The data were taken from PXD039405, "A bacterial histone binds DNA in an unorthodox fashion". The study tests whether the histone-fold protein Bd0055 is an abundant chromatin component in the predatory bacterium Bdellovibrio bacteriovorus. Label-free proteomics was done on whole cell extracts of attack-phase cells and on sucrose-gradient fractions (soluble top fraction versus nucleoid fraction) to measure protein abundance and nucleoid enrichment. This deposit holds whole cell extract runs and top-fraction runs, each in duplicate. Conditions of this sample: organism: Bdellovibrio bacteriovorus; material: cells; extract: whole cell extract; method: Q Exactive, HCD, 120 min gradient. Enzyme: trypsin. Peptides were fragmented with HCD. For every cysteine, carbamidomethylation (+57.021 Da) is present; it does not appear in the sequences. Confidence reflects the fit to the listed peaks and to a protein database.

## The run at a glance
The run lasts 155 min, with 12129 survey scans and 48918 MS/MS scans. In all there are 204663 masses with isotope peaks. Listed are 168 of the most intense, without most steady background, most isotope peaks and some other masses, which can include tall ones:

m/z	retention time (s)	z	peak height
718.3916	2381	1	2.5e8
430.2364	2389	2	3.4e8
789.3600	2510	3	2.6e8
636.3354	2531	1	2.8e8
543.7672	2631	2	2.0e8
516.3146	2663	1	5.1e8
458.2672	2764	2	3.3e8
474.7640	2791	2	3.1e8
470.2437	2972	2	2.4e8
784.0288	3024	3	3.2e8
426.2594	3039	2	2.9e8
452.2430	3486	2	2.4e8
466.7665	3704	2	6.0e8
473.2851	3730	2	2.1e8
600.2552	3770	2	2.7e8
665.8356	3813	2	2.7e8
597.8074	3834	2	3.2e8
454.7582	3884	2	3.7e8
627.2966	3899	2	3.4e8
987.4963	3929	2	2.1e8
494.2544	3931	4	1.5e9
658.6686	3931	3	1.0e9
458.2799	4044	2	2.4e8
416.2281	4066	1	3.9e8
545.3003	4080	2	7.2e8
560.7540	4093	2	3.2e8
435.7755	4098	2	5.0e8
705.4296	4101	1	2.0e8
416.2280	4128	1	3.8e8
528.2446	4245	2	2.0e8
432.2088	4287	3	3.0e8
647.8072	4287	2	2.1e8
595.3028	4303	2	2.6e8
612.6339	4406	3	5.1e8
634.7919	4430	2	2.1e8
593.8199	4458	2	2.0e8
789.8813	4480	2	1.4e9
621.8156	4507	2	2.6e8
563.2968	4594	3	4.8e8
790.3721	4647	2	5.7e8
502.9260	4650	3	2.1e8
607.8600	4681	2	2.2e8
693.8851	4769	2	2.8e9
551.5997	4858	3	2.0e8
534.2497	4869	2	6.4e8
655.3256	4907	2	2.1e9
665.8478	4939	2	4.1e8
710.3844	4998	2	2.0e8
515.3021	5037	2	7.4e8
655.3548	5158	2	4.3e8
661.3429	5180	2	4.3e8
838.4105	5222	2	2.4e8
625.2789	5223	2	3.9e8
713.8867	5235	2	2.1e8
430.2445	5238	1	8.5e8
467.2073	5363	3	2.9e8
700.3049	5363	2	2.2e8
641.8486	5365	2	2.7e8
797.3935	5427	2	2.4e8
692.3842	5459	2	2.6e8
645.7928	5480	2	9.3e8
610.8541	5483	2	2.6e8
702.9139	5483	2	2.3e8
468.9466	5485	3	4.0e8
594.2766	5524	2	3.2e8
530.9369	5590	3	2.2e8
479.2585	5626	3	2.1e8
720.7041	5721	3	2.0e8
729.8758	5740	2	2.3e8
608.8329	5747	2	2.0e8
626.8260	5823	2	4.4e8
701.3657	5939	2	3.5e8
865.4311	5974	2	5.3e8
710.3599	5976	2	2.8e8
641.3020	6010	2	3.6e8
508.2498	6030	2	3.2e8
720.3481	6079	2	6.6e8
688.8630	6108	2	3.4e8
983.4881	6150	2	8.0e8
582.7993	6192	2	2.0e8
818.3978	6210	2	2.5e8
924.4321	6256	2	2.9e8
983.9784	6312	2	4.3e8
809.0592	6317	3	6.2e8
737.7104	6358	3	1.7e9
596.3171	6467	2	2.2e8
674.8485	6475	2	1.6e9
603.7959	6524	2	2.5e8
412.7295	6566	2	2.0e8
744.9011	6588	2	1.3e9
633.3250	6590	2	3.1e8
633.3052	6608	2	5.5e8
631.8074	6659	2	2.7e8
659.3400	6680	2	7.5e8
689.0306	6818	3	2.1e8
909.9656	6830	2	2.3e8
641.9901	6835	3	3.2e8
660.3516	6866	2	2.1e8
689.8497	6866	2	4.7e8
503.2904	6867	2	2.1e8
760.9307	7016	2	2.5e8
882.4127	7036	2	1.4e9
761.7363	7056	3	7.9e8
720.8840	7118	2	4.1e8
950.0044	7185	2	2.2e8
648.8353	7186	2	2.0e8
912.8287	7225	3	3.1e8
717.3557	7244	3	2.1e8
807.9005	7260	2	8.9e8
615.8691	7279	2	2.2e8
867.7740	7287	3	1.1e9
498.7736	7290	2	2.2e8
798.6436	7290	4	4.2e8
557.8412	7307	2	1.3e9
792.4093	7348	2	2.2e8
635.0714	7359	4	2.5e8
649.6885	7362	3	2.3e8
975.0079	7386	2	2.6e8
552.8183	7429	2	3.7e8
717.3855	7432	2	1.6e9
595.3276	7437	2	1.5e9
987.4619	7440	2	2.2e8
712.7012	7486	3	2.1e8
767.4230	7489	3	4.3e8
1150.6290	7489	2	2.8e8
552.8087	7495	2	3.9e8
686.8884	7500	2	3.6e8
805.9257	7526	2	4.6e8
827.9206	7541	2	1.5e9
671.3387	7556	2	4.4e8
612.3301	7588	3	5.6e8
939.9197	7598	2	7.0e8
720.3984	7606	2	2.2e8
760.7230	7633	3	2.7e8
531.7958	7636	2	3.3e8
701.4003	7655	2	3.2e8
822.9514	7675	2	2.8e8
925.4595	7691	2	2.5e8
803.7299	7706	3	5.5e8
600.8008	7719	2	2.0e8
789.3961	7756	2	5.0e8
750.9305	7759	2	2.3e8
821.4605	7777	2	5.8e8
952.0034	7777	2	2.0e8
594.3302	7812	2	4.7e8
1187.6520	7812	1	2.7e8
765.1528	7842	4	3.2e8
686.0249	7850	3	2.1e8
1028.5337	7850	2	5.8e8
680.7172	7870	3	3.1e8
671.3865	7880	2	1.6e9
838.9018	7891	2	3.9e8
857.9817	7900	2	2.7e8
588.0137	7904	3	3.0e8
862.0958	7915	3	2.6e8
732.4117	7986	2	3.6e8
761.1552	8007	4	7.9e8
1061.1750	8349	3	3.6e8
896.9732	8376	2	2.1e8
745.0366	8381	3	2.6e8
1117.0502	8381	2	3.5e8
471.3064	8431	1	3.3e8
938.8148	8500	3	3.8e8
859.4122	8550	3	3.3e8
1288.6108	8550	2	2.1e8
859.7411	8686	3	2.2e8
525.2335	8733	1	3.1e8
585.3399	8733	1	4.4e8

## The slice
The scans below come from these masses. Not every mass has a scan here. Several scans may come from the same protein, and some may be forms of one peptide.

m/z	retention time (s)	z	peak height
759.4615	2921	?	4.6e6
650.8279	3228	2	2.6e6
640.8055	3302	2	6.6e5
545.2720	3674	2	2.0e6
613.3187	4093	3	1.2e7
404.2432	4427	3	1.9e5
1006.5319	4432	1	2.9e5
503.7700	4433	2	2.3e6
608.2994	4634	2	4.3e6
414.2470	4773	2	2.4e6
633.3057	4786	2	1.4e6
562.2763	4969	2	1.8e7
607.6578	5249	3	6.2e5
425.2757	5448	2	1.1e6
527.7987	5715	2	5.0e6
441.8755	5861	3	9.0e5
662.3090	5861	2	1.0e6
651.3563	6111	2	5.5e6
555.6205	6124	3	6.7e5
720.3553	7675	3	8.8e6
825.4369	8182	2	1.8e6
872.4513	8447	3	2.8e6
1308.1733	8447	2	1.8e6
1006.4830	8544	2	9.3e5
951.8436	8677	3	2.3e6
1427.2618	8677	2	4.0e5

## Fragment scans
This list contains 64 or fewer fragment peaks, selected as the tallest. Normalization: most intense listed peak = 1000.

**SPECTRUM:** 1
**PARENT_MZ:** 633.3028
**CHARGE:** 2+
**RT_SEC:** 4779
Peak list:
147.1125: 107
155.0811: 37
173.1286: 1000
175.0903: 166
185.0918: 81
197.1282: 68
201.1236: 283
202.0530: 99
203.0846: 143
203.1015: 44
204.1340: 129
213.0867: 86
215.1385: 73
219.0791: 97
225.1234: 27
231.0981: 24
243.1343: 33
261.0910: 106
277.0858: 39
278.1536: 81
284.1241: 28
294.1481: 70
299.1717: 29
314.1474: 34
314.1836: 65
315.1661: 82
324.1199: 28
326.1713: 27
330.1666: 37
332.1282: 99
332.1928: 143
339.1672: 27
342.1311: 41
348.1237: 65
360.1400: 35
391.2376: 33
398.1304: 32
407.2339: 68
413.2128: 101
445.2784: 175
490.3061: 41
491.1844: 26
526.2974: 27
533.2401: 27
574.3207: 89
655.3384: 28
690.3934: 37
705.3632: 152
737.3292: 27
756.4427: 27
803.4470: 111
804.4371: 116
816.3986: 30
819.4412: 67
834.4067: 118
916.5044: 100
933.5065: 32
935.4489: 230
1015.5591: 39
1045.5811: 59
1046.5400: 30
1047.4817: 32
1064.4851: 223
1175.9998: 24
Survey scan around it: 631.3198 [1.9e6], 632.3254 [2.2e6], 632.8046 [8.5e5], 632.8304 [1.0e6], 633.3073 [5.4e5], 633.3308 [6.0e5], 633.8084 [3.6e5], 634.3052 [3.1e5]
Interpretation: SIETEMELQGK picked at isotope +1 90%
Protein: Glutathionylspermidine synthase pre-ATP-grasp-like domain-containing protein (Bd3526, Q6MHL5)
Ions assigned: 147.1125 [y1], 204.1340 [y2], 332.1928 [y3], 445.2784 [y4], 574.3207 [y5], 705.3632 [y6], 834.4067 [y7], 935.4489 [y8], 1064.4851 [y9], 201.1236 [b2], 330.1666 [b3], 314.1836 [y3-H2O], 315.1661 [y3-NH3], 816.3986 [y7-H2O], 1047.4817 [y9-NH3], 173.1286 [a2], 203.1015 [internal ET-CO], 213.0867 [internal ET-H2O], 215.1385 [internal IE-CO], 225.1234 [internal IE-H2O], 231.0981 [internal ET], 243.1343 [internal IE], 261.0910 [internal EM], 299.1717 [internal LQG], 342.1311 [internal ETE-H2O], 360.1400 [internal ETE], 491.1844 [internal ETEM]

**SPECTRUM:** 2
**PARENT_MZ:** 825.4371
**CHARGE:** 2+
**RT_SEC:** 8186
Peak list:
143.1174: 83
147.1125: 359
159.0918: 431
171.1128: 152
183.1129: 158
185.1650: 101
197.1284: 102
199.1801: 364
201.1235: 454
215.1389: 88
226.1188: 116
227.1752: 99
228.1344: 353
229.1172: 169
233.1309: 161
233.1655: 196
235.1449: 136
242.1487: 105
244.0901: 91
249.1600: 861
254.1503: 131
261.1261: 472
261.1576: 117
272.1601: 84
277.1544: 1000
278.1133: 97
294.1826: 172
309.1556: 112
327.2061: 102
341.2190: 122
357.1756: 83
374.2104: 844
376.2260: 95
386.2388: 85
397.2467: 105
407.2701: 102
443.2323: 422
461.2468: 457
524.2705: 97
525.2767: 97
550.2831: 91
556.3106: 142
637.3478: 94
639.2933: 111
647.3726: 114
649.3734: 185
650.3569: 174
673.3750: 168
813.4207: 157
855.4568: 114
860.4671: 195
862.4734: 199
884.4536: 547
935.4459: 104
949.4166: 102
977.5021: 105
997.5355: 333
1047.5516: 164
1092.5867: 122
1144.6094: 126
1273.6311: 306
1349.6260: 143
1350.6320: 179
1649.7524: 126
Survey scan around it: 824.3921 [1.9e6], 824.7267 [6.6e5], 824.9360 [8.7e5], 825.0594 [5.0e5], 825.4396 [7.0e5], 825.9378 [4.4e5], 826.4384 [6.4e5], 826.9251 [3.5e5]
Interpretation: LYVEFLAYNELFK picked at isotope +1 99%
Protein: Glutathionylspermidine synthase pre-ATP-grasp-like domain-containing protein (Bd3526, Q6MHL5)
Ions assigned: 147.1125 [y1], 294.1826 [y2], 407.2701 [y3], 650.3569 [y5], 813.4207 [y6], 884.4536 [y7], 997.5355 [y8], 1144.6094 [y9], 1273.6311 [y10], 277.1544 [b2], 376.2260 [b3], 249.1600 [a2], 357.1756 [internal NEL]

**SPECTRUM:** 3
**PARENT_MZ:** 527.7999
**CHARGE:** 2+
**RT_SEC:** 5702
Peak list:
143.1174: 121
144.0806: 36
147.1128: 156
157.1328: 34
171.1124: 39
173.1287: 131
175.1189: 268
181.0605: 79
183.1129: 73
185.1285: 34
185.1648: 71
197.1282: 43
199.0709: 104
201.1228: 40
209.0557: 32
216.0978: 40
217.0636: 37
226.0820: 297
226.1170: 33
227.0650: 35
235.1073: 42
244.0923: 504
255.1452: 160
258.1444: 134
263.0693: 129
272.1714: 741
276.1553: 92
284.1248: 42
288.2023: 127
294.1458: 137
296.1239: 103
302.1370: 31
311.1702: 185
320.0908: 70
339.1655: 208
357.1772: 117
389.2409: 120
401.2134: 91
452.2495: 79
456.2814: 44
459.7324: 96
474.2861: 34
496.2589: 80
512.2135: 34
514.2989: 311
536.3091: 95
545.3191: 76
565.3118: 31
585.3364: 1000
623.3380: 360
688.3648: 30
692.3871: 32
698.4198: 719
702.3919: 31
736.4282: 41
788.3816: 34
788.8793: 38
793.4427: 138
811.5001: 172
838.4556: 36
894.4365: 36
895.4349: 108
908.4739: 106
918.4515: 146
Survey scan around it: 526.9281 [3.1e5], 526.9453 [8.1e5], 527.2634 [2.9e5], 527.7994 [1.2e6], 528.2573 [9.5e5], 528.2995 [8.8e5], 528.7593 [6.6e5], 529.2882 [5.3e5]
Interpretation: ENILALEPR 99%
Protein: Motility protein A (motA, Q6URI1)
Ions assigned: 175.1189 [y1], 272.1714 [y2], 401.2134 [y3], 514.2989 [y4], 585.3364 [y5], 698.4198 [y6], 811.5001 [y7], 244.0923 [b2], 357.1772 [b3], 255.1452 [y2-NH3], 226.0820 [b2-H2O], 227.0650 [b2-NH3], 339.1655 [b3-H2O], 452.2495 [b4-H2O], 216.0978 [a2], 157.1328 [internal LA-CO], 185.1285 [internal LA]

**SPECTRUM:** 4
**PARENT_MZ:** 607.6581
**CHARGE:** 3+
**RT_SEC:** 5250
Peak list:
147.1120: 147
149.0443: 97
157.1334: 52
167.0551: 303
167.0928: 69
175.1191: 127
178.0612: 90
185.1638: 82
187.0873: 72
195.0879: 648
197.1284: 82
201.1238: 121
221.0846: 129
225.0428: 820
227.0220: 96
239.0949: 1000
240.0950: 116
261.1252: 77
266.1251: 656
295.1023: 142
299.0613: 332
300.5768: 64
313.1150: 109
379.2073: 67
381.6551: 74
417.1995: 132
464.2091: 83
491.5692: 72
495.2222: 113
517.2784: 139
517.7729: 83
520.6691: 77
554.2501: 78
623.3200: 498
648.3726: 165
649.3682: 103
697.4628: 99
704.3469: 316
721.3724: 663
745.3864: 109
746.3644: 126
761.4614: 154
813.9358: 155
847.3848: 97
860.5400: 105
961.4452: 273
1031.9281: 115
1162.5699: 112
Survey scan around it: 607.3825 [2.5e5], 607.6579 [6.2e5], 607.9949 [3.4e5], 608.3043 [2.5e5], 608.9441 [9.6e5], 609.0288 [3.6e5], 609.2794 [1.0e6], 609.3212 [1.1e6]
Interpretation: GHALPVPDFSPEEIRR picked at isotope +1 80%
Protein: Glutathionylspermidine synthase pre-ATP-grasp-like domain-containing protein (Bd3526, Q6MHL5), if the peptide is right
Ions assigned: 175.1191 [y1], 517.2784 [y8++], 623.3200 [y10++], 721.3724 [y12++], 195.0879 [b2], 266.1251 [b3], 379.2073 [b4], 167.0928 [a2]

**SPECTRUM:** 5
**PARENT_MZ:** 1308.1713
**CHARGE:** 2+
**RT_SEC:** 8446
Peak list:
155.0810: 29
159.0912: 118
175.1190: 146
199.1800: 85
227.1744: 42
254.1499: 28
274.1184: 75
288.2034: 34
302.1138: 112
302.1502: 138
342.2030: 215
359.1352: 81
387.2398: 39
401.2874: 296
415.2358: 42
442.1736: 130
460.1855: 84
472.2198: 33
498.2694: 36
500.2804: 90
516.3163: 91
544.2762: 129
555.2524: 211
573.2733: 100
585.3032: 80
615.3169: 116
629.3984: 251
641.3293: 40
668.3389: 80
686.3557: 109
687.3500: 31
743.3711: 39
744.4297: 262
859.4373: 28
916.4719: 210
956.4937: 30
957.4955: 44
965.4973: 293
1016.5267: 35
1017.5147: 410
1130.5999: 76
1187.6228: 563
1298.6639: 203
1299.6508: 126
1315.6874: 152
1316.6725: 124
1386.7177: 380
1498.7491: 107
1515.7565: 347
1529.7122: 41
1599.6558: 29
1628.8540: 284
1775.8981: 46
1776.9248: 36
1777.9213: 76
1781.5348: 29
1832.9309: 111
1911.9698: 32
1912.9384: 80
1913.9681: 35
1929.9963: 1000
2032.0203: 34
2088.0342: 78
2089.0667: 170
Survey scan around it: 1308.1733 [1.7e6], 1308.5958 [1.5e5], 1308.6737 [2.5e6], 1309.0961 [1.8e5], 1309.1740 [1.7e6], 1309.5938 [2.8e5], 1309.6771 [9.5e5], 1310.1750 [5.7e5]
Interpretation: LIDWGTPGFLEAQGLTGDDLDLIR 99%
Protein: Glutathionylspermidine synthase pre-ATP-grasp-like domain-containing protein (Bd3526, Q6MHL5)
Ions assigned: 175.1190 [y1], 288.2034 [y2], 401.2874 [y3], 516.3163 [y4], 629.3984 [y5], 744.4297 [y6], 859.4373 [y7], 916.4719 [y8], 1017.5147 [y9], 1130.5999 [y10], 1187.6228 [y11], 1315.6874 [y12], 1386.7177 [y13], 1515.7565 [y14], 1628.8540 [y15], 1775.8981 [y16], 1832.9309 [y17], 1929.9963 [y18], 965.4973 [y18++], 2088.0342 [y20], 227.1744 [b2], 342.2030 [b3], 585.3032 [b5], 686.3557 [b6], 1298.6639 [y12-NH3], 1498.7491 [y14-NH3], 1911.9698 [y18-H2O], 1912.9384 [y18-NH3], 956.4937 [y18-H2O++], 668.3389 [b6-H2O], 199.1800 [a2], 1299.6508 [parent-NH3++], 155.0810 [internal PG], 274.1184 [internal DW-CO], 302.1138 [internal DW], 302.1502 [internal PGF], 359.1352 [internal DWG], 415.2358 [internal PGFL], 460.1855 [internal DWGT], 472.2198 [internal IDWG], 544.2762 [internal PGFLE], 615.3169 [internal PGFLEA], 159.0912 [imm(W)]

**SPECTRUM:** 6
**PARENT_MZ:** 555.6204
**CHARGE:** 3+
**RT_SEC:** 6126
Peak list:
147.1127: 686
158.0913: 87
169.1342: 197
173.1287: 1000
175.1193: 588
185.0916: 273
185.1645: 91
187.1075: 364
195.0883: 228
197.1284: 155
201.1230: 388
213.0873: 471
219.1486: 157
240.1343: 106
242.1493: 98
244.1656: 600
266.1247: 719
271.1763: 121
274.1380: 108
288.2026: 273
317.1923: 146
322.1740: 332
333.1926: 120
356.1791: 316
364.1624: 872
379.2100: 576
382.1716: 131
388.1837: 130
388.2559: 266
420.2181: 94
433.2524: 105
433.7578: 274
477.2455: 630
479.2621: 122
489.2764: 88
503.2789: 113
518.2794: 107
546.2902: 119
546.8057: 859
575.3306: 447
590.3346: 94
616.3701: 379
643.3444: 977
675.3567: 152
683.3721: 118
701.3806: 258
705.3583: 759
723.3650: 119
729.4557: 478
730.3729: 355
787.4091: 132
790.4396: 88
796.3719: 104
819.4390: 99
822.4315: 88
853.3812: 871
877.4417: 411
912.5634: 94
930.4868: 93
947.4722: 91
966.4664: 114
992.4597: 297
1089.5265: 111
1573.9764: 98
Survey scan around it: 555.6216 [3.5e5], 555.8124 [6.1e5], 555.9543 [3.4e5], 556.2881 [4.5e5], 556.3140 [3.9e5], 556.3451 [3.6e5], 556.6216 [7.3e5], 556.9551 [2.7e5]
Interpretation: GHALPVPDFSPEEIR picked at isotope +1 99%
Protein: Glutathionylspermidine synthase pre-ATP-grasp-like domain-containing protein (Bd3526, Q6MHL5)
Ions assigned: 175.1193 [y1], 288.2026 [y2], 546.2902 [y4], 643.3444 [y5], 322.1740 [y5++], 730.3729 [y6], 877.4417 [y7], 992.4597 [y8], 1089.5265 [y9], 195.0883 [b2], 266.1247 [b3], 379.2100 [b4], 575.3306 [b6], 787.4091 [b8], 158.0913 [y1-NH3], 271.1763 [y2-NH3]

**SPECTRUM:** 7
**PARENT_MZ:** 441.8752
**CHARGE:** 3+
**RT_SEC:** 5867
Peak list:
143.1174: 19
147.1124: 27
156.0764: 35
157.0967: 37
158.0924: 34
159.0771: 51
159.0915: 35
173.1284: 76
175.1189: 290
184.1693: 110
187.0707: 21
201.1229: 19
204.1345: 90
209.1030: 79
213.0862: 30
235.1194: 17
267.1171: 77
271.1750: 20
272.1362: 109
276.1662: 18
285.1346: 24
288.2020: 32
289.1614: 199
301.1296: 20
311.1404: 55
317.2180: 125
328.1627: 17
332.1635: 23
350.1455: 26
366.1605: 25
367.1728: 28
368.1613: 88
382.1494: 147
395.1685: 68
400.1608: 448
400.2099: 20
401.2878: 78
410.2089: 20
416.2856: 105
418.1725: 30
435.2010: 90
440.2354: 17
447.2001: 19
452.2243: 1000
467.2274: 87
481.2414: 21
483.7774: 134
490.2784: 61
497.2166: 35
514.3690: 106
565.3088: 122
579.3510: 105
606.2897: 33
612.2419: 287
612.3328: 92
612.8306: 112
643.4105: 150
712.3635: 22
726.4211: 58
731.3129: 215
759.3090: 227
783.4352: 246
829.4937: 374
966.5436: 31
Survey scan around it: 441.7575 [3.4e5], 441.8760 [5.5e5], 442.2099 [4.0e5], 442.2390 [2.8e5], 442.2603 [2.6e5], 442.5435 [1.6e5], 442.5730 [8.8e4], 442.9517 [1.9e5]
Interpretation: DFHPDFIYNR 99%
Protein: Glutathionylspermidine synthase pre-ATP-grasp-like domain-containing protein (Bd3526, Q6MHL5)
Ions assigned: 175.1189 [y1], 289.1614 [y2], 452.2243 [y3], 565.3088 [y4], 400.1608 [b3], 497.2166 [b4], 612.2419 [b5], 759.3090 [b6], 158.0924 [y1-NH3], 272.1362 [y2-NH3], 435.2010 [y3-NH3], 382.1494 [b3-H2O], 731.3129 [a6], 213.0862 [internal PD], 235.1194 [internal HP], 285.1346 [internal FH], 350.1455 [internal HPD]
Another precursor seems to contribute: VGFYVLGK/2 at m/z 441.76, with 147.1124 [y1], 157.0967 [b2], 204.1345 [y2], 317.2180 [y3], 416.2856 [y4], 467.2274 [b4], 579.3510 [y5], 726.4211 [y6], 783.4352 [y7]

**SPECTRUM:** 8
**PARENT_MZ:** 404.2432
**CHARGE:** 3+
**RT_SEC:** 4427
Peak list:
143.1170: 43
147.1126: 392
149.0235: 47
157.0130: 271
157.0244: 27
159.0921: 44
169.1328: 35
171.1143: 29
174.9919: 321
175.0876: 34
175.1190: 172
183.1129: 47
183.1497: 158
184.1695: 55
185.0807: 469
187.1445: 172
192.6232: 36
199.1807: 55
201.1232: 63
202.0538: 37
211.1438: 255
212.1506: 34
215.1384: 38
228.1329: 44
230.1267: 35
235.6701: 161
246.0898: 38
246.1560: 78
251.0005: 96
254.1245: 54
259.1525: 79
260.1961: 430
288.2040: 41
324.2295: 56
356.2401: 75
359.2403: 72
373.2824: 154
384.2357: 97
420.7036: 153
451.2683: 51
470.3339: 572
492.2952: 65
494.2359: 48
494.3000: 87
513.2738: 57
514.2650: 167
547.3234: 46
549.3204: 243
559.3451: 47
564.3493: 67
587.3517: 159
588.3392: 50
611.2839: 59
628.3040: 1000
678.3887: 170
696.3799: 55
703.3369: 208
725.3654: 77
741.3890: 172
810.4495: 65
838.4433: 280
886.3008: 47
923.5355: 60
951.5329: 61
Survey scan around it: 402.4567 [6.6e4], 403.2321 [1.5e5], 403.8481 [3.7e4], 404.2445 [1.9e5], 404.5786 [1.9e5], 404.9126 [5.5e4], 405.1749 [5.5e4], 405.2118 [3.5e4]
Interpretation: LNRIEDPLLK 99%
Protein: Motility protein A (motA, Q6URI1)
Ions assigned: 147.1126 [y1], 260.1961 [y2], 373.2824 [y3], 187.1445 [y3++], 470.3339 [y4], 235.6701 [y4++], 492.2952 [y8++], 549.3204 [y9++], 228.1329 [b2], 384.2357 [b3], 192.6232 [b3++], 741.3890 [b6], 838.4433 [b7], 951.5329 [b8], 810.4495 [y7-NH3], 356.2401 [a3], 923.5355 [a8], 324.2295 [internal PLL], 514.2650 [internal RIED]

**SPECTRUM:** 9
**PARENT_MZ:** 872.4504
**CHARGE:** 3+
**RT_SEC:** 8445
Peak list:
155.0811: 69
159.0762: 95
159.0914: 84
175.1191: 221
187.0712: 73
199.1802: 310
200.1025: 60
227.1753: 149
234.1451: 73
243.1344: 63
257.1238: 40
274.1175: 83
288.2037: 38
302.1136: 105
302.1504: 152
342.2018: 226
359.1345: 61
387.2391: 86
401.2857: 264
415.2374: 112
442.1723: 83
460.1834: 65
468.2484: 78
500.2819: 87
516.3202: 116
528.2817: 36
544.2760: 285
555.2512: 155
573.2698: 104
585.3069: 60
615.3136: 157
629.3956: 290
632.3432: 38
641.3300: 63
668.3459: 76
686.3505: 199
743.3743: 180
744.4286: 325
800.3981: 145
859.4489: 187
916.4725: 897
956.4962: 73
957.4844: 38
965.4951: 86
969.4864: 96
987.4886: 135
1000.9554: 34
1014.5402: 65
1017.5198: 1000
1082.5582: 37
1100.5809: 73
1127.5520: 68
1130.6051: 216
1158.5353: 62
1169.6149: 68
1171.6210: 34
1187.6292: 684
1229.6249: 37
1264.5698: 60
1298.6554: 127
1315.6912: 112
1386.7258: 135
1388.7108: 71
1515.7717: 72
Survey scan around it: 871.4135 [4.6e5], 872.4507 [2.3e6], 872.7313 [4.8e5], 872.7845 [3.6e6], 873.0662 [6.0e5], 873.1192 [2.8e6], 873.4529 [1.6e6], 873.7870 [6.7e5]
The same neutral mass as scan 5, in a different charge state and at about the same time. Recurring here: scan 5's y8, y9, y10, y11, y12, y13, y14 and y18++.
Interpretation: LIDWGTPGFLEAQGLTGDDLDLIR 99%
Protein: Glutathionylspermidine synthase pre-ATP-grasp-like domain-containing protein (Bd3526, Q6MHL5)
Ions assigned: 175.1191 [y1], 288.2037 [y2], 401.2857 [y3], 516.3202 [y4], 629.3956 [y5], 744.4286 [y6], 859.4489 [y7], 916.4725 [y8], 1017.5198 [y9], 1130.6051 [y10], 1187.6292 [y11], 1315.6912 [y12], 1386.7258 [y13], 1515.7717 [y14], 965.4951 [y18++], 227.1753 [b2], 342.2018 [b3], 528.2817 [b4], 585.3069 [b5], 686.3505 [b6], 987.4886 [b9], 1100.5809 [b10], 1229.6249 [b11], 1169.6149 [y11-H2O], 1298.6554 [y12-NH3], 956.4962 [y18-H2O++], 668.3459 [b6-H2O], 969.4864 [b9-H2O], 1082.5582 [b10-H2O], 199.1802 [a2], 155.0811 [internal PG], 159.0762 [internal GT], 200.1025 [internal AQ], 243.1344 [internal LE], 257.1238 [internal AQG], 274.1175 [internal DW-CO], 302.1136 [internal DW], 302.1504 [internal PGF], 359.1345 [internal DWG], 415.2374 [internal PGFL], 460.1834 [internal DWGT], 544.2760 [internal PGFLE], 615.3136 [internal PGFLEA], 159.0914 [imm(W)]

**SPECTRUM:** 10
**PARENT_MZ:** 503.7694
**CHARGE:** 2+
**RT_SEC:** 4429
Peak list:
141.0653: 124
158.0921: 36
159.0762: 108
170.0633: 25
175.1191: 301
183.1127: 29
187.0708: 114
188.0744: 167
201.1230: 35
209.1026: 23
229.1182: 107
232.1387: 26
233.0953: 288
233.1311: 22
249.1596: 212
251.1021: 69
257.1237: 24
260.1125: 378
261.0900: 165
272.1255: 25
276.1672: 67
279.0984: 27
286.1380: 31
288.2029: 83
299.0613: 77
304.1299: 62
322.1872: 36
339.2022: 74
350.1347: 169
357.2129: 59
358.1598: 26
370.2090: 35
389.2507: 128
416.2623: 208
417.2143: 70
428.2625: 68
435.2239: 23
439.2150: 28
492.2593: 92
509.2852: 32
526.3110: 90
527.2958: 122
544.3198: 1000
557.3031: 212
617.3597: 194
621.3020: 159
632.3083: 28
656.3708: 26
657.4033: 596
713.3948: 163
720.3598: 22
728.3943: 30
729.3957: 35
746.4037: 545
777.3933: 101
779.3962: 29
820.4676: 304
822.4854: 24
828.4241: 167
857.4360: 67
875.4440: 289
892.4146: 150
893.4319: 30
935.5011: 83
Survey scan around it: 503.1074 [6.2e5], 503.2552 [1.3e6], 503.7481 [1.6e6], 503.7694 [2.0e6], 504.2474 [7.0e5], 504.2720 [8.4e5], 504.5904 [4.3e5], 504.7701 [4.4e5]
Interpretation: ADYIQQLR 99%
Protein: Glutathionylspermidine synthase pre-ATP-grasp-like domain-containing protein (Bd3526, Q6MHL5)
Ions assigned: 175.1191 [y1], 288.2029 [y2], 416.2623 [y3], 544.3198 [y4], 657.4033 [y5], 820.4676 [y6], 935.5011 [y7], 187.0708 [b2], 350.1347 [b3], 158.0921 [y1-NH3], 526.3110 [y4-H2O], 527.2958 [y4-NH3], 159.0762 [a2], 370.2090 [internal IQQ]

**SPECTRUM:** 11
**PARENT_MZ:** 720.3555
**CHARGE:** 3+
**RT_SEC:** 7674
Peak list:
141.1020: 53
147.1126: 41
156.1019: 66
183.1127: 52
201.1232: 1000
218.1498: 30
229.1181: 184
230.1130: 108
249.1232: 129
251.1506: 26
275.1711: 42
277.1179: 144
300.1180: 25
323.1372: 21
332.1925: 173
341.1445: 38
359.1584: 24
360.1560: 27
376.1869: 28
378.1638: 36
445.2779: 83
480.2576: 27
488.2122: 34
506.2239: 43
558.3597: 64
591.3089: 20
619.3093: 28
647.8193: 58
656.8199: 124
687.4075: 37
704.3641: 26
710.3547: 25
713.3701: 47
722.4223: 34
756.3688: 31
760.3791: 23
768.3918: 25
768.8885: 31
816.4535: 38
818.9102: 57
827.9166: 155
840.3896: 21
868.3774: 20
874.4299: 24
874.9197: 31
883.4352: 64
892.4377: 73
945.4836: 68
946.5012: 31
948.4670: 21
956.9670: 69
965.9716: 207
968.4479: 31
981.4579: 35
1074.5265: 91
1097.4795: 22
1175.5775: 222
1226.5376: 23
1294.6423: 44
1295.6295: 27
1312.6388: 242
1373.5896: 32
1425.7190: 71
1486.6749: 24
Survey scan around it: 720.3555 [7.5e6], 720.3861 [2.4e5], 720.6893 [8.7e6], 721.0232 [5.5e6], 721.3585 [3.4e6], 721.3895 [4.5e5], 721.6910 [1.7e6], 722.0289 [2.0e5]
Interpretation: DIFETQIHTEEEELLGGAK 99%
Protein: Motility protein A (motA, Q6URI1)
Ions assigned: 147.1126 [y1], 218.1498 [y2], 275.1711 [y3], 332.1925 [y4], 445.2779 [y5], 558.3597 [y6], 687.4075 [y7], 945.4836 [y9], 1074.5265 [y10], 1175.5775 [y11], 1312.6388 [y12], 656.8199 [y12++], 1425.7190 [y13], 713.3701 [y13++], 827.9166 [y15++], 892.4377 [y16++], 965.9716 [y17++], 229.1181 [b2], 376.1869 [b3], 647.8193 [y12-H2O++], 704.3641 [y13-H2O++], 768.3918 [y14-H2O++], 818.9102 [y15-H2O++], 883.4352 [y16-H2O++], 956.9670 [y17-H2O++], 201.1232 [a2], 230.1130 [internal TQ], 249.1232 [internal FE-CO], 251.1506 [internal IH], 277.1179 [internal FE], 341.1445 [internal ETQ-H2O], 359.1584 [internal ETQ], 360.1560 [internal FET-H2O], 378.1638 [internal FET], 480.2576 [internal TQIH], 506.2239 [internal FETQ], 768.8885 [y14-H2O++ 13C]

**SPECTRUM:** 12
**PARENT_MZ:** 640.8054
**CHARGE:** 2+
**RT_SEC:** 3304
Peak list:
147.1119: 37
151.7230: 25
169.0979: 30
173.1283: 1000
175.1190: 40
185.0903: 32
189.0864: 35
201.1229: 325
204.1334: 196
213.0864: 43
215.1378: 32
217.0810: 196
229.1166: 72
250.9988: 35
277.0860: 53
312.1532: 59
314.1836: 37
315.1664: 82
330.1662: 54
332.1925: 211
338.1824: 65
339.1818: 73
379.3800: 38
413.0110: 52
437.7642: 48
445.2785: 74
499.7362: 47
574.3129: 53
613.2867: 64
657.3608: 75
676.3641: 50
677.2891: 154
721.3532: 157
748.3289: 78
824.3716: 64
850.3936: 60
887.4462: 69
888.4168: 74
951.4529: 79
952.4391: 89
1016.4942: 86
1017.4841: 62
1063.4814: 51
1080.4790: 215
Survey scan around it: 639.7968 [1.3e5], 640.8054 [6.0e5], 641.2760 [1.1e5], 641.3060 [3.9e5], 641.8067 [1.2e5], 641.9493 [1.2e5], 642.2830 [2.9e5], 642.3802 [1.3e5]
Interpretation: SIETEM[Oxidation]ELQGK 99%
Protein: Glutathionylspermidine synthase pre-ATP-grasp-like domain-containing protein (Bd3526, Q6MHL5)
Ions assigned: 147.1119 [y1], 204.1334 [y2], 332.1925 [y3], 445.2785 [y4], 574.3129 [y5], 721.3532 [y6], 850.3936 [y7], 951.4529 [y8], 1080.4790 [y9], 201.1229 [b2], 330.1662 [b3], 314.1836 [y3-H2O], 315.1664 [y3-NH3], 887.4462 [y8-CH4SO], 312.1532 [b3-H2O], 173.1283 [a2], 277.0860 [internal EM[Oxidation]]

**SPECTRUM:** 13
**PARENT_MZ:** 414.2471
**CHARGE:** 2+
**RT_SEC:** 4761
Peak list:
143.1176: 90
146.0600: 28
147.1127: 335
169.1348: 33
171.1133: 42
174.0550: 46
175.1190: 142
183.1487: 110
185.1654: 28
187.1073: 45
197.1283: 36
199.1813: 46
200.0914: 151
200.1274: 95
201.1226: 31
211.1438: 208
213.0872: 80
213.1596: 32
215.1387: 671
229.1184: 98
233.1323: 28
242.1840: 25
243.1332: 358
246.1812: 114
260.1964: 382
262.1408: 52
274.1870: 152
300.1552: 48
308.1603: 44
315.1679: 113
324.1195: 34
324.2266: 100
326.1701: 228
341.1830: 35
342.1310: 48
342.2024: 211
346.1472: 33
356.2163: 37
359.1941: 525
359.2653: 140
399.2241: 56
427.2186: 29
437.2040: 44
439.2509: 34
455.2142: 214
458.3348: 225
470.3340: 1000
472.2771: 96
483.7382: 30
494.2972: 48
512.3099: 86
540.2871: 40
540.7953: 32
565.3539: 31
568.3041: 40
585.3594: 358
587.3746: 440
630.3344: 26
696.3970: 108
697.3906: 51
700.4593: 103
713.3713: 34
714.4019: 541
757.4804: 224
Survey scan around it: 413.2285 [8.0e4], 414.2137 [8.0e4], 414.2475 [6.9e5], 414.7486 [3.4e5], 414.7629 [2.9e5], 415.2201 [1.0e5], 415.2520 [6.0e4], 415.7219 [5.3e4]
Compared with scan 8, the neutral mass is about 383.23 Da lighter. Recurring here: scan 8's y1, y2 and y4. Shifted by that mass: that scan's b7 to 455.2142 (b4 here).
Interpretation: IEDPLLK 55%; alternatively LEILPDK 45%
The evidence is split between these peptides.
Protein: Motility protein A (motA, Q6URI1), if the peptide is right
Ions assigned, assuming the first: 147.1127 [y1], 260.1964 [y2], 470.3340 [y4], 585.3594 [y5], 714.4019 [y6], 243.1332 [b2], 455.2142 [b4], 242.1840 [y2-H2O], 696.3970 [y6-H2O], 437.2040 [b4-H2O], 215.1387 [a2], 427.2186 [a4], 183.1487 [internal PL-CO], 211.1438 [internal PL], 213.0872 [internal DP], 324.1195 [internal EDP-H2O], 324.2266 [internal PLL], 326.1701 [internal DPL], 342.1310 [internal EDP]

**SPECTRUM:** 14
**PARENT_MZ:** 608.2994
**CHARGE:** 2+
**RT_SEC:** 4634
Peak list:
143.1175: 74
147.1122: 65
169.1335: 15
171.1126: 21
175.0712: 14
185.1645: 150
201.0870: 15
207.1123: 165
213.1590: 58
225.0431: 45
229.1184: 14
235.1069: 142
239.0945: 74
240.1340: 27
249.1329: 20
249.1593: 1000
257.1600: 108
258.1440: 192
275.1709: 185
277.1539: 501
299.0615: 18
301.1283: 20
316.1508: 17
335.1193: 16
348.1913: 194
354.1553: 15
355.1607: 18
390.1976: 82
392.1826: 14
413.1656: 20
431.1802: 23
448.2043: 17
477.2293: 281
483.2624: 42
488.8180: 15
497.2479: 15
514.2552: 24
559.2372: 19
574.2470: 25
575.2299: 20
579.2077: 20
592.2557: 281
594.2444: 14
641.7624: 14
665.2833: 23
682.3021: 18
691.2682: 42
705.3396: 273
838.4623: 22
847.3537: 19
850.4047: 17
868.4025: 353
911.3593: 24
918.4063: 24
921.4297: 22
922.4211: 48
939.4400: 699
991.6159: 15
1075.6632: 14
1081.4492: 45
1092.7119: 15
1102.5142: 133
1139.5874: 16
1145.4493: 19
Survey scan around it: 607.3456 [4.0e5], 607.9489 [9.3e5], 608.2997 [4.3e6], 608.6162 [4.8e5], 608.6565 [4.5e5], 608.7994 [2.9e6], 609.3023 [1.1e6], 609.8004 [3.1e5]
Interpretation: LYAYLDSDQK 99%
Protein: Motility protein A (motA, Q6URI1)
Ions assigned: 147.1122 [y1], 275.1709 [y2], 390.1976 [y3], 477.2293 [y4], 592.2557 [y5], 705.3396 [y6], 868.4025 [y7], 939.4400 [y8], 277.1539 [b2], 348.1913 [b3], 257.1600 [y2-H2O], 258.1440 [y2-NH3], 574.2470 [y5-H2O], 575.2299 [y5-NH3], 921.4297 [y8-H2O], 922.4211 [y8-NH3], 249.1593 [a2], 207.1123 [internal YA-CO], 229.1184 [internal LD], 235.1069 [internal YA], 316.1508 [internal LDS], 392.1826 [internal YLD]

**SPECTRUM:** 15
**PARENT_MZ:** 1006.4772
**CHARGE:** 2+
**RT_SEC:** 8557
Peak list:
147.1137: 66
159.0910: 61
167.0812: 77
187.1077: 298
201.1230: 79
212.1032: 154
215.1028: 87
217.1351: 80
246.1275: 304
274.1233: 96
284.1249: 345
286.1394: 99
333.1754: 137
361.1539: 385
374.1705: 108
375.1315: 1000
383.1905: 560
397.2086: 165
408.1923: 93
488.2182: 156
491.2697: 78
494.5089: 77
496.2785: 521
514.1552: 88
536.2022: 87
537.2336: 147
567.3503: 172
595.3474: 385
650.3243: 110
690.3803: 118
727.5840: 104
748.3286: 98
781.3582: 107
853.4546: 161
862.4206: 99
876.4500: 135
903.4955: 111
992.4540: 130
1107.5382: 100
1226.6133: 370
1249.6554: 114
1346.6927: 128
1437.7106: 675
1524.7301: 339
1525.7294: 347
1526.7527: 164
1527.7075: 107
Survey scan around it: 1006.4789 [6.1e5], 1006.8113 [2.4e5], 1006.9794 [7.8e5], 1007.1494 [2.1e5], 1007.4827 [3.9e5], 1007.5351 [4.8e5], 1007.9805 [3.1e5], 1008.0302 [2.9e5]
Interpretation: DVCLSPNPFEYLMLADK 99%
Protein: Glutathionylspermidine synthase pre-ATP-grasp-like domain-containing protein (Bd3526, Q6MHL5)
Ions assigned: 147.1137 [y1], 333.1754 [y3], 690.3803 [y6], 853.4546 [y7], 1226.6133 [y10], 1437.7106 [y12], 1524.7301 [y13], 215.1028 [b2], 375.1315 [b3], 488.2182 [b4], 187.1077 [a2], 361.1539 [internal CLS], 374.1705 [internal PFE], 408.1923 [internal YLM], 537.2336 [internal PFEY], 748.3286 [internal PNPFEY], 781.3582 [internal PFEYLM], 1525.7294 [y13 13C]

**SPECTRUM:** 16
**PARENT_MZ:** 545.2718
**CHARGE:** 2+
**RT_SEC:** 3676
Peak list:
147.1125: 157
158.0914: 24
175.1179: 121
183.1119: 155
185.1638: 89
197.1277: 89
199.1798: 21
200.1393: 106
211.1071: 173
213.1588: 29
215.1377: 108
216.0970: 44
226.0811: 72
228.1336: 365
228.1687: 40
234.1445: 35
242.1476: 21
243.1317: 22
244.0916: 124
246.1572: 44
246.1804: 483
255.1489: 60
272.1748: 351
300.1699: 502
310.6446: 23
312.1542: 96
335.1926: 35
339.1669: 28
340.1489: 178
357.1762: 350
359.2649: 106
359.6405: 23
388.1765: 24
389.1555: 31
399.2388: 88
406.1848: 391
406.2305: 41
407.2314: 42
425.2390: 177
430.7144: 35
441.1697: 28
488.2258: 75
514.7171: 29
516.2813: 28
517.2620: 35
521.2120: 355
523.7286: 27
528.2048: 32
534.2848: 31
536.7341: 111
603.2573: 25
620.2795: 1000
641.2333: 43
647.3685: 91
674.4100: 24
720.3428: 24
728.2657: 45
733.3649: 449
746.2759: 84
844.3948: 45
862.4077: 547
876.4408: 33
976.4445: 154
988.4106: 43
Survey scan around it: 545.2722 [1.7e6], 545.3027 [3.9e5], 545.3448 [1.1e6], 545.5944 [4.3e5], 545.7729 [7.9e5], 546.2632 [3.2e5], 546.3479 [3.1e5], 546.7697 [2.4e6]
Interpretation: LNEIVDCAR 99%
Protein: Motility protein A (motA, Q6URI1)
Ions assigned: 175.1179 [y1], 246.1572 [y2], 406.1848 [y3], 521.2120 [y4], 620.2795 [y5], 310.6446 [y5++], 733.3649 [y6], 862.4077 [y7], 976.4445 [y8], 228.1336 [b2], 357.1762 [b3], 844.3948 [b7], 158.0914 [y1-NH3], 388.1765 [y3-H2O], 389.1555 [y3-NH3], 603.2573 [y5-NH3], 211.1071 [b2-NH3], 339.1669 [b3-H2O], 340.1489 [b3-NH3], 200.1393 [a2], 185.1638 [internal IV-CO], 213.1588 [internal IV], 215.1377 [internal EI-CO], 216.0970 [internal NE-CO], 226.0811 [internal NE-H2O], 243.1317 [internal EI], 244.0916 [internal NE]

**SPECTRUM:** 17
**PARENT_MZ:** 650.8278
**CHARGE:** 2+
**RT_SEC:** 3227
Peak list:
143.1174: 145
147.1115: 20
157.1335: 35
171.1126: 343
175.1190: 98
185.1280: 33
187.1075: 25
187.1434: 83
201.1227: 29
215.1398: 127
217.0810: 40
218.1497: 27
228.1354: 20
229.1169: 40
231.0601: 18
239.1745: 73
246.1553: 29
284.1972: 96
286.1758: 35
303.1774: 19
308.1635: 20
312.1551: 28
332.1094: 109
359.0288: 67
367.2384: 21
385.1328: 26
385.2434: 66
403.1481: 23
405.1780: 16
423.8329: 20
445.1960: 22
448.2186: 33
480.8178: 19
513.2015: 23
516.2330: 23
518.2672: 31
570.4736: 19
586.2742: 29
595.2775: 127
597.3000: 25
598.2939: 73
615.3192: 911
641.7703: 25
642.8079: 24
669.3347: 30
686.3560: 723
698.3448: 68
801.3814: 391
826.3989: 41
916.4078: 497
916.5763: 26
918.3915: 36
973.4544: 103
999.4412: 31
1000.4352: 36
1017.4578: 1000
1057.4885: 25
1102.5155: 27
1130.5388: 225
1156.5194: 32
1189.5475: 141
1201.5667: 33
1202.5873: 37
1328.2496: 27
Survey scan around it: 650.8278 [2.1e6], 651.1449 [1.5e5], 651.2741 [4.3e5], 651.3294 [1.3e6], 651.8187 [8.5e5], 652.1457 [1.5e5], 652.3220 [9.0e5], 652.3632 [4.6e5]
Interpretation: VAITDDAPSQQR 99%
Protein: Glutathionylspermidine synthase pre-ATP-grasp-like domain-containing protein (Bd3526, Q6MHL5)
Ions assigned: 175.1190 [y1], 303.1774 [y2], 518.2672 [y4], 615.3192 [y5], 686.3560 [y6], 801.3814 [y7], 916.4078 [y8], 1017.4578 [y9], 1130.5388 [y10], 1201.5667 [y11], 171.1126 [b2], 284.1972 [b3], 385.2434 [b4], 598.2939 [y5-NH3], 669.3347 [y6-NH3], 999.4412 [y9-H2O], 1000.4352 [y9-NH3], 143.1174 [a2], 157.1335 [internal AI-CO], 185.1280 [internal AI], 187.1434 [internal IT-CO], 215.1398 [internal IT], 217.0810 [internal TD], 231.0601 [internal DD], 286.1758 [internal AIT], 332.1094 [internal TDD], 403.1481 [internal TDDA]

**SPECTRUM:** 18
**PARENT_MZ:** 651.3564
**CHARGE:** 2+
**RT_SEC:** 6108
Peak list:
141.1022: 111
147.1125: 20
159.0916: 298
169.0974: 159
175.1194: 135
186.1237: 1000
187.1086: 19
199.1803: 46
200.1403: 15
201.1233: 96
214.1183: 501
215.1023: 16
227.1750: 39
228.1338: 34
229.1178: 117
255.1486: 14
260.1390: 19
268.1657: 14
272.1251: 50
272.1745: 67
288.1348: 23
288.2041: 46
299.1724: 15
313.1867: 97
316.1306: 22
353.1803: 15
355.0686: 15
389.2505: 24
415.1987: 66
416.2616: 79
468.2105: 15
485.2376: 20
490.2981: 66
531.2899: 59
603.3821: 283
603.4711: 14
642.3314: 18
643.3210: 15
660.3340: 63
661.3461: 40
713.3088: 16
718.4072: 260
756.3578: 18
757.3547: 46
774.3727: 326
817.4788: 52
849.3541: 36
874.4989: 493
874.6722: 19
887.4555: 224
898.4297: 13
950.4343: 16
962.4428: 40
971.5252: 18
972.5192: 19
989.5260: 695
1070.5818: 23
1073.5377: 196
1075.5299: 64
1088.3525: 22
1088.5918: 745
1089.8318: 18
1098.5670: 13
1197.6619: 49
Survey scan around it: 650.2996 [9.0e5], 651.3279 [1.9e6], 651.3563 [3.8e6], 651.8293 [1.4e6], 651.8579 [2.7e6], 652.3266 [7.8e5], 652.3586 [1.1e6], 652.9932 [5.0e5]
Interpretation: NVVDGVDITTIR 99%
Protein: Motility protein A (motA, Q6URI1)
Ions assigned: 175.1194 [y1], 288.2041 [y2], 389.2505 [y3], 490.2981 [y4], 603.3821 [y5], 718.4072 [y6], 817.4788 [y7], 874.4989 [y8], 989.5260 [y9], 1088.5918 [y10], 214.1183 [b2], 313.1867 [b3], 485.2376 [b5], 1070.5818 [y10-H2O], 468.2105 [b5-NH3], 186.1237 [a2], 187.1086 [internal VD-CO], 215.1023 [internal VD], 272.1251 [internal VDG]
Another precursor seems to contribute: VEWLNEDQLR/2 at m/z 651.33, with 229.1178 [b2], 415.1987 [b3], 416.2616 [y3], 531.2899 [y4], 660.3340 [y5], 774.3727 [y6], 887.4555 [y7], 1073.5377 [y8]

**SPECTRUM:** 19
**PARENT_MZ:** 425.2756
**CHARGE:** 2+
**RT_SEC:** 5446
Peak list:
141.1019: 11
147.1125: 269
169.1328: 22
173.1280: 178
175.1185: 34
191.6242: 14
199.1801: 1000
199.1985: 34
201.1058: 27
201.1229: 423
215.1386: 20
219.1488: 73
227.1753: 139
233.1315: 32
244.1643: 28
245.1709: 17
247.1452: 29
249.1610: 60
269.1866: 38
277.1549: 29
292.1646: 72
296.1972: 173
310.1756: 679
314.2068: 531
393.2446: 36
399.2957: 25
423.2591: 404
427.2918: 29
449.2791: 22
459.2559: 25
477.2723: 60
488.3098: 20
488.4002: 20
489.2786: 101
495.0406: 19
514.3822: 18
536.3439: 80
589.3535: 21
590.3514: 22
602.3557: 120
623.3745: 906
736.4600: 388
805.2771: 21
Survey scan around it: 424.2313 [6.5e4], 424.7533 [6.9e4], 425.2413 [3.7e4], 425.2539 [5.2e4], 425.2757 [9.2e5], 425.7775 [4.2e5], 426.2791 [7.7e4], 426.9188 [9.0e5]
Interpretation: IISILYK 99%
Protein: Glutathionylspermidine synthase pre-ATP-grasp-like domain-containing protein (Bd3526, Q6MHL5)
Ions assigned: 147.1125 [y1], 310.1756 [y2], 423.2591 [y3], 536.3439 [y4], 623.3745 [y5], 736.4600 [y6], 227.1753 [b2], 314.2068 [b3], 427.2918 [b4], 292.1646 [y2-H2O], 296.1972 [b3-H2O], 199.1801 [a2], 399.2957 [a4], 173.1280 [internal IS-CO], 201.1229 [internal IS], 249.1610 [internal LY-CO], 277.1549 [internal LY], 477.2723 [internal SILY]

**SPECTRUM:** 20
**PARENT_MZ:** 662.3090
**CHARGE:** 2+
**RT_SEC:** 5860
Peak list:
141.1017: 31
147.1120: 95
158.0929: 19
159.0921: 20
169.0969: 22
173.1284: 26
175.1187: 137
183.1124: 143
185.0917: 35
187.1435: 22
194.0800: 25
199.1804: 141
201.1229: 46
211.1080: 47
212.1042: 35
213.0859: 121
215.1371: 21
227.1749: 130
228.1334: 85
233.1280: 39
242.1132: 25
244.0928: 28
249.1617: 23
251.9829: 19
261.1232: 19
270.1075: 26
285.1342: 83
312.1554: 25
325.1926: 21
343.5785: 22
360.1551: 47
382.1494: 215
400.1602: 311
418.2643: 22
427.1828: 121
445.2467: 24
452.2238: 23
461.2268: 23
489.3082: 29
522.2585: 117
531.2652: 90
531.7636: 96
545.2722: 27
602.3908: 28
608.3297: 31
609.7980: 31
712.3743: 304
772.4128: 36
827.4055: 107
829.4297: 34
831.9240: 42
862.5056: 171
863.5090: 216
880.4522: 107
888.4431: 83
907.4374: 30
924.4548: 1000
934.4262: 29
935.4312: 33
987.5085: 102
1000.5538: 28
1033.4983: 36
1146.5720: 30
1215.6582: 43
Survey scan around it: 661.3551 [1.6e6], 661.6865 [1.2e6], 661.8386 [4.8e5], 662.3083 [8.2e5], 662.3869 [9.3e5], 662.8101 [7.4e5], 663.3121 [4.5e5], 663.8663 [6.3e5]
The same neutral mass as scan 7, at another charge and at about the same time. Recurring here: scan 7's b3, y1 and y3.
Interpretation: DFHPDFIYNR 99%
Protein: Glutathionylspermidine synthase pre-ATP-grasp-like domain-containing protein (Bd3526, Q6MHL5)
Ions assigned: 175.1187 [y1], 452.2238 [y3], 712.3743 [y5], 827.4055 [y6], 924.4548 [y7], 531.2652 [y8++], 400.1602 [b3], 158.0929 [y1-NH3], 522.2585 [y8-H2O++], 382.1494 [b3-H2O], 185.0917 [internal PD-CO], 213.0859 [internal PD], 285.1342 [internal FH], 360.1551 [internal PDF], 531.7636 [y8++ 13C]

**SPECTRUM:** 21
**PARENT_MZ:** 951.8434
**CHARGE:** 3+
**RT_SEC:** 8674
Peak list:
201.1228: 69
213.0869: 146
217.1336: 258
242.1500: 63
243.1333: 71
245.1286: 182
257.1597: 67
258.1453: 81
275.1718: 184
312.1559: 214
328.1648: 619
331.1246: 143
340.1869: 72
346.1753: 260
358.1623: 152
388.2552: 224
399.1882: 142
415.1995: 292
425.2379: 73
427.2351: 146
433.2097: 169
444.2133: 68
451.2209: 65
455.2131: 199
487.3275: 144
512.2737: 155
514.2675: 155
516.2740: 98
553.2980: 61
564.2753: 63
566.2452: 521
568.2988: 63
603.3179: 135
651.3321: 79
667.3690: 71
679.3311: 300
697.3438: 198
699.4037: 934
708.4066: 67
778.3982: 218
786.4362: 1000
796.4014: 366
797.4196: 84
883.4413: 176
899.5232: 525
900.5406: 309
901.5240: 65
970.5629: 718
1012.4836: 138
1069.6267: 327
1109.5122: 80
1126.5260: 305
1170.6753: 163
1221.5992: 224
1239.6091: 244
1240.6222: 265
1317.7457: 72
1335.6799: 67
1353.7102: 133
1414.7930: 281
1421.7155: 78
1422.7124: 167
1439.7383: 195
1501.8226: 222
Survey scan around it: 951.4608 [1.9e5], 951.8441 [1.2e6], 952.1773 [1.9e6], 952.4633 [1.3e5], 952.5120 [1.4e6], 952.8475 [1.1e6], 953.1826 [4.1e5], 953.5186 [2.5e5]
Interpretation: EPLEDIVSENLISPFTVALSPDVIQK 99%
Protein: Glutathionylspermidine synthase pre-ATP-grasp-like domain-containing protein (Bd3526, Q6MHL5)
Ions assigned: 275.1718 [y2], 388.2552 [y3], 487.3275 [y4], 699.4037 [y6], 786.4362 [y7], 899.5232 [y8], 970.5629 [y9], 1069.6267 [y10], 1170.6753 [y11], 1317.7457 [y12], 1414.7930 [y13], 1501.8226 [y14], 340.1869 [b3], 697.3438 [b6], 796.4014 [b7], 883.4413 [b8], 1012.4836 [b9], 1126.5260 [b10], 1239.6091 [b11], 1439.7383 [b13], 257.1597 [y2-H2O], 258.1453 [y2-NH3], 451.2209 [b4-H2O], 566.2452 [b5-H2O], 679.3311 [b6-H2O], 778.3982 [b7-H2O], 1221.5992 [b11-H2O], 1335.6799 [b12-NH3], 1421.7155 [b13-H2O], 1422.7124 [b13-NH3], 201.1228 [internal IS], 213.0869 [internal PD], 217.1336 [internal PF-CO], 242.1500 [internal IQ], 243.1333 [internal LE], 245.1286 [internal PF], 312.1559 [internal PDV], 328.1648 [internal PFT-H2O], 331.1246 [internal SEN], 346.1753 [internal PFT], 358.1623 [internal LED], 399.1882 [internal SPDV], 425.2379 [internal PDVI], 433.2097 [internal SPFT], 455.2131 [internal PLED], 553.2980 [internal PDVIQ], 568.2988 [internal PLEDI], 667.3690 [internal PLEDIV], 1240.6222 [b11 13C]

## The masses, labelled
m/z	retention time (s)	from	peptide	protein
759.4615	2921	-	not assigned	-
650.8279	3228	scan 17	VAITDDAPSQQR	Glutathionylspermidine synthase pre-ATP-grasp-like domain-containing protein (Q6MHL5)
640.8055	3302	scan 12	SIETEM[Oxidation]ELQGK	Glutathionylspermidine synthase pre-ATP-grasp-like domain-containing protein (Q6MHL5)
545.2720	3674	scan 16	LNEIVDCAR	motA
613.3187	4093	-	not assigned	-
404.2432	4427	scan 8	LNRIEDPLLK	motA
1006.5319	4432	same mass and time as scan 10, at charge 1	ADYIQQLR	Glutathionylspermidine synthase pre-ATP-grasp-like domain-containing protein (Q6MHL5)
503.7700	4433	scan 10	ADYIQQLR	Glutathionylspermidine synthase pre-ATP-grasp-like domain-containing protein (Q6MHL5)
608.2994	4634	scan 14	LYAYLDSDQK	motA
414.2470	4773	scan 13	IEDPLLK (uncertain)	motA, if the peptide is right
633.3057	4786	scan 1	SIETEMELQGK picked at isotope +1	Glutathionylspermidine synthase pre-ATP-grasp-like domain-containing protein (Q6MHL5)
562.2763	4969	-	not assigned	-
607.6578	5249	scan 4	GHALPVPDFSPEEIRR picked at isotope +1 (uncertain)	Glutathionylspermidine synthase pre-ATP-grasp-like domain-containing protein (Q6MHL5), if the peptide is right
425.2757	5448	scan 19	IISILYK	Glutathionylspermidine synthase pre-ATP-grasp-like domain-containing protein (Q6MHL5)
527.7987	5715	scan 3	ENILALEPR	motA
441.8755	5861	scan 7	DFHPDFIYNR	Glutathionylspermidine synthase pre-ATP-grasp-like domain-containing protein (Q6MHL5)
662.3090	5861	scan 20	DFHPDFIYNR	Glutathionylspermidine synthase pre-ATP-grasp-like domain-containing protein (Q6MHL5)
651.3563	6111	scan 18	NVVDGVDITTIR	motA
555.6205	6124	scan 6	GHALPVPDFSPEEIR picked at isotope +1	Glutathionylspermidine synthase pre-ATP-grasp-like domain-containing protein (Q6MHL5)
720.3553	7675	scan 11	DIFETQIHTEEEELLGGAK	motA
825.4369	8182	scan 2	LYVEFLAYNELFK picked at isotope +1	Glutathionylspermidine synthase pre-ATP-grasp-like domain-containing protein (Q6MHL5)
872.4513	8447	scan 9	LIDWGTPGFLEAQGLTGDDLDLIR	Glutathionylspermidine synthase pre-ATP-grasp-like domain-containing protein (Q6MHL5)
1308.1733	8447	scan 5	LIDWGTPGFLEAQGLTGDDLDLIR	Glutathionylspermidine synthase pre-ATP-grasp-like domain-containing protein (Q6MHL5)
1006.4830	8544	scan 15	DVCLSPNPFEYLMLADK	Glutathionylspermidine synthase pre-ATP-grasp-like domain-containing protein (Q6MHL5)
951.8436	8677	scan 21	EPLEDIVSENLISPFTVALSPDVIQK	Glutathionylspermidine synthase pre-ATP-grasp-like domain-containing protein (Q6MHL5)
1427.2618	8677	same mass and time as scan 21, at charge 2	EPLEDIVSENLISPFTVALSPDVIQK	Glutathionylspermidine synthase pre-ATP-grasp-like domain-containing protein (Q6MHL5)

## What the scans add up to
- Scans 1, 2, 5, 6, 7, 9, 10, 12, 15, 17, 19, 20 and 21: 10 peptides of Glutathionylspermidine synthase pre-ATP-grasp-like domain-containing protein (Bd3526, Q6MHL5). These scans cover residues 5-12, 21-46, 50-56, 121-135, 137-147, 155-179, 196-205, 227-243 and 246-269 of its 387 residues. Scan 4 may belong here too.
- Scans 3, 8, 11, 14, 16 and 18: 6 peptides of Motility protein A (motA, Q6URI1). These scans cover residues 78-86, 91-109, 114-144 and 241-250 of its 250 residues. Scan 13 may belong here too.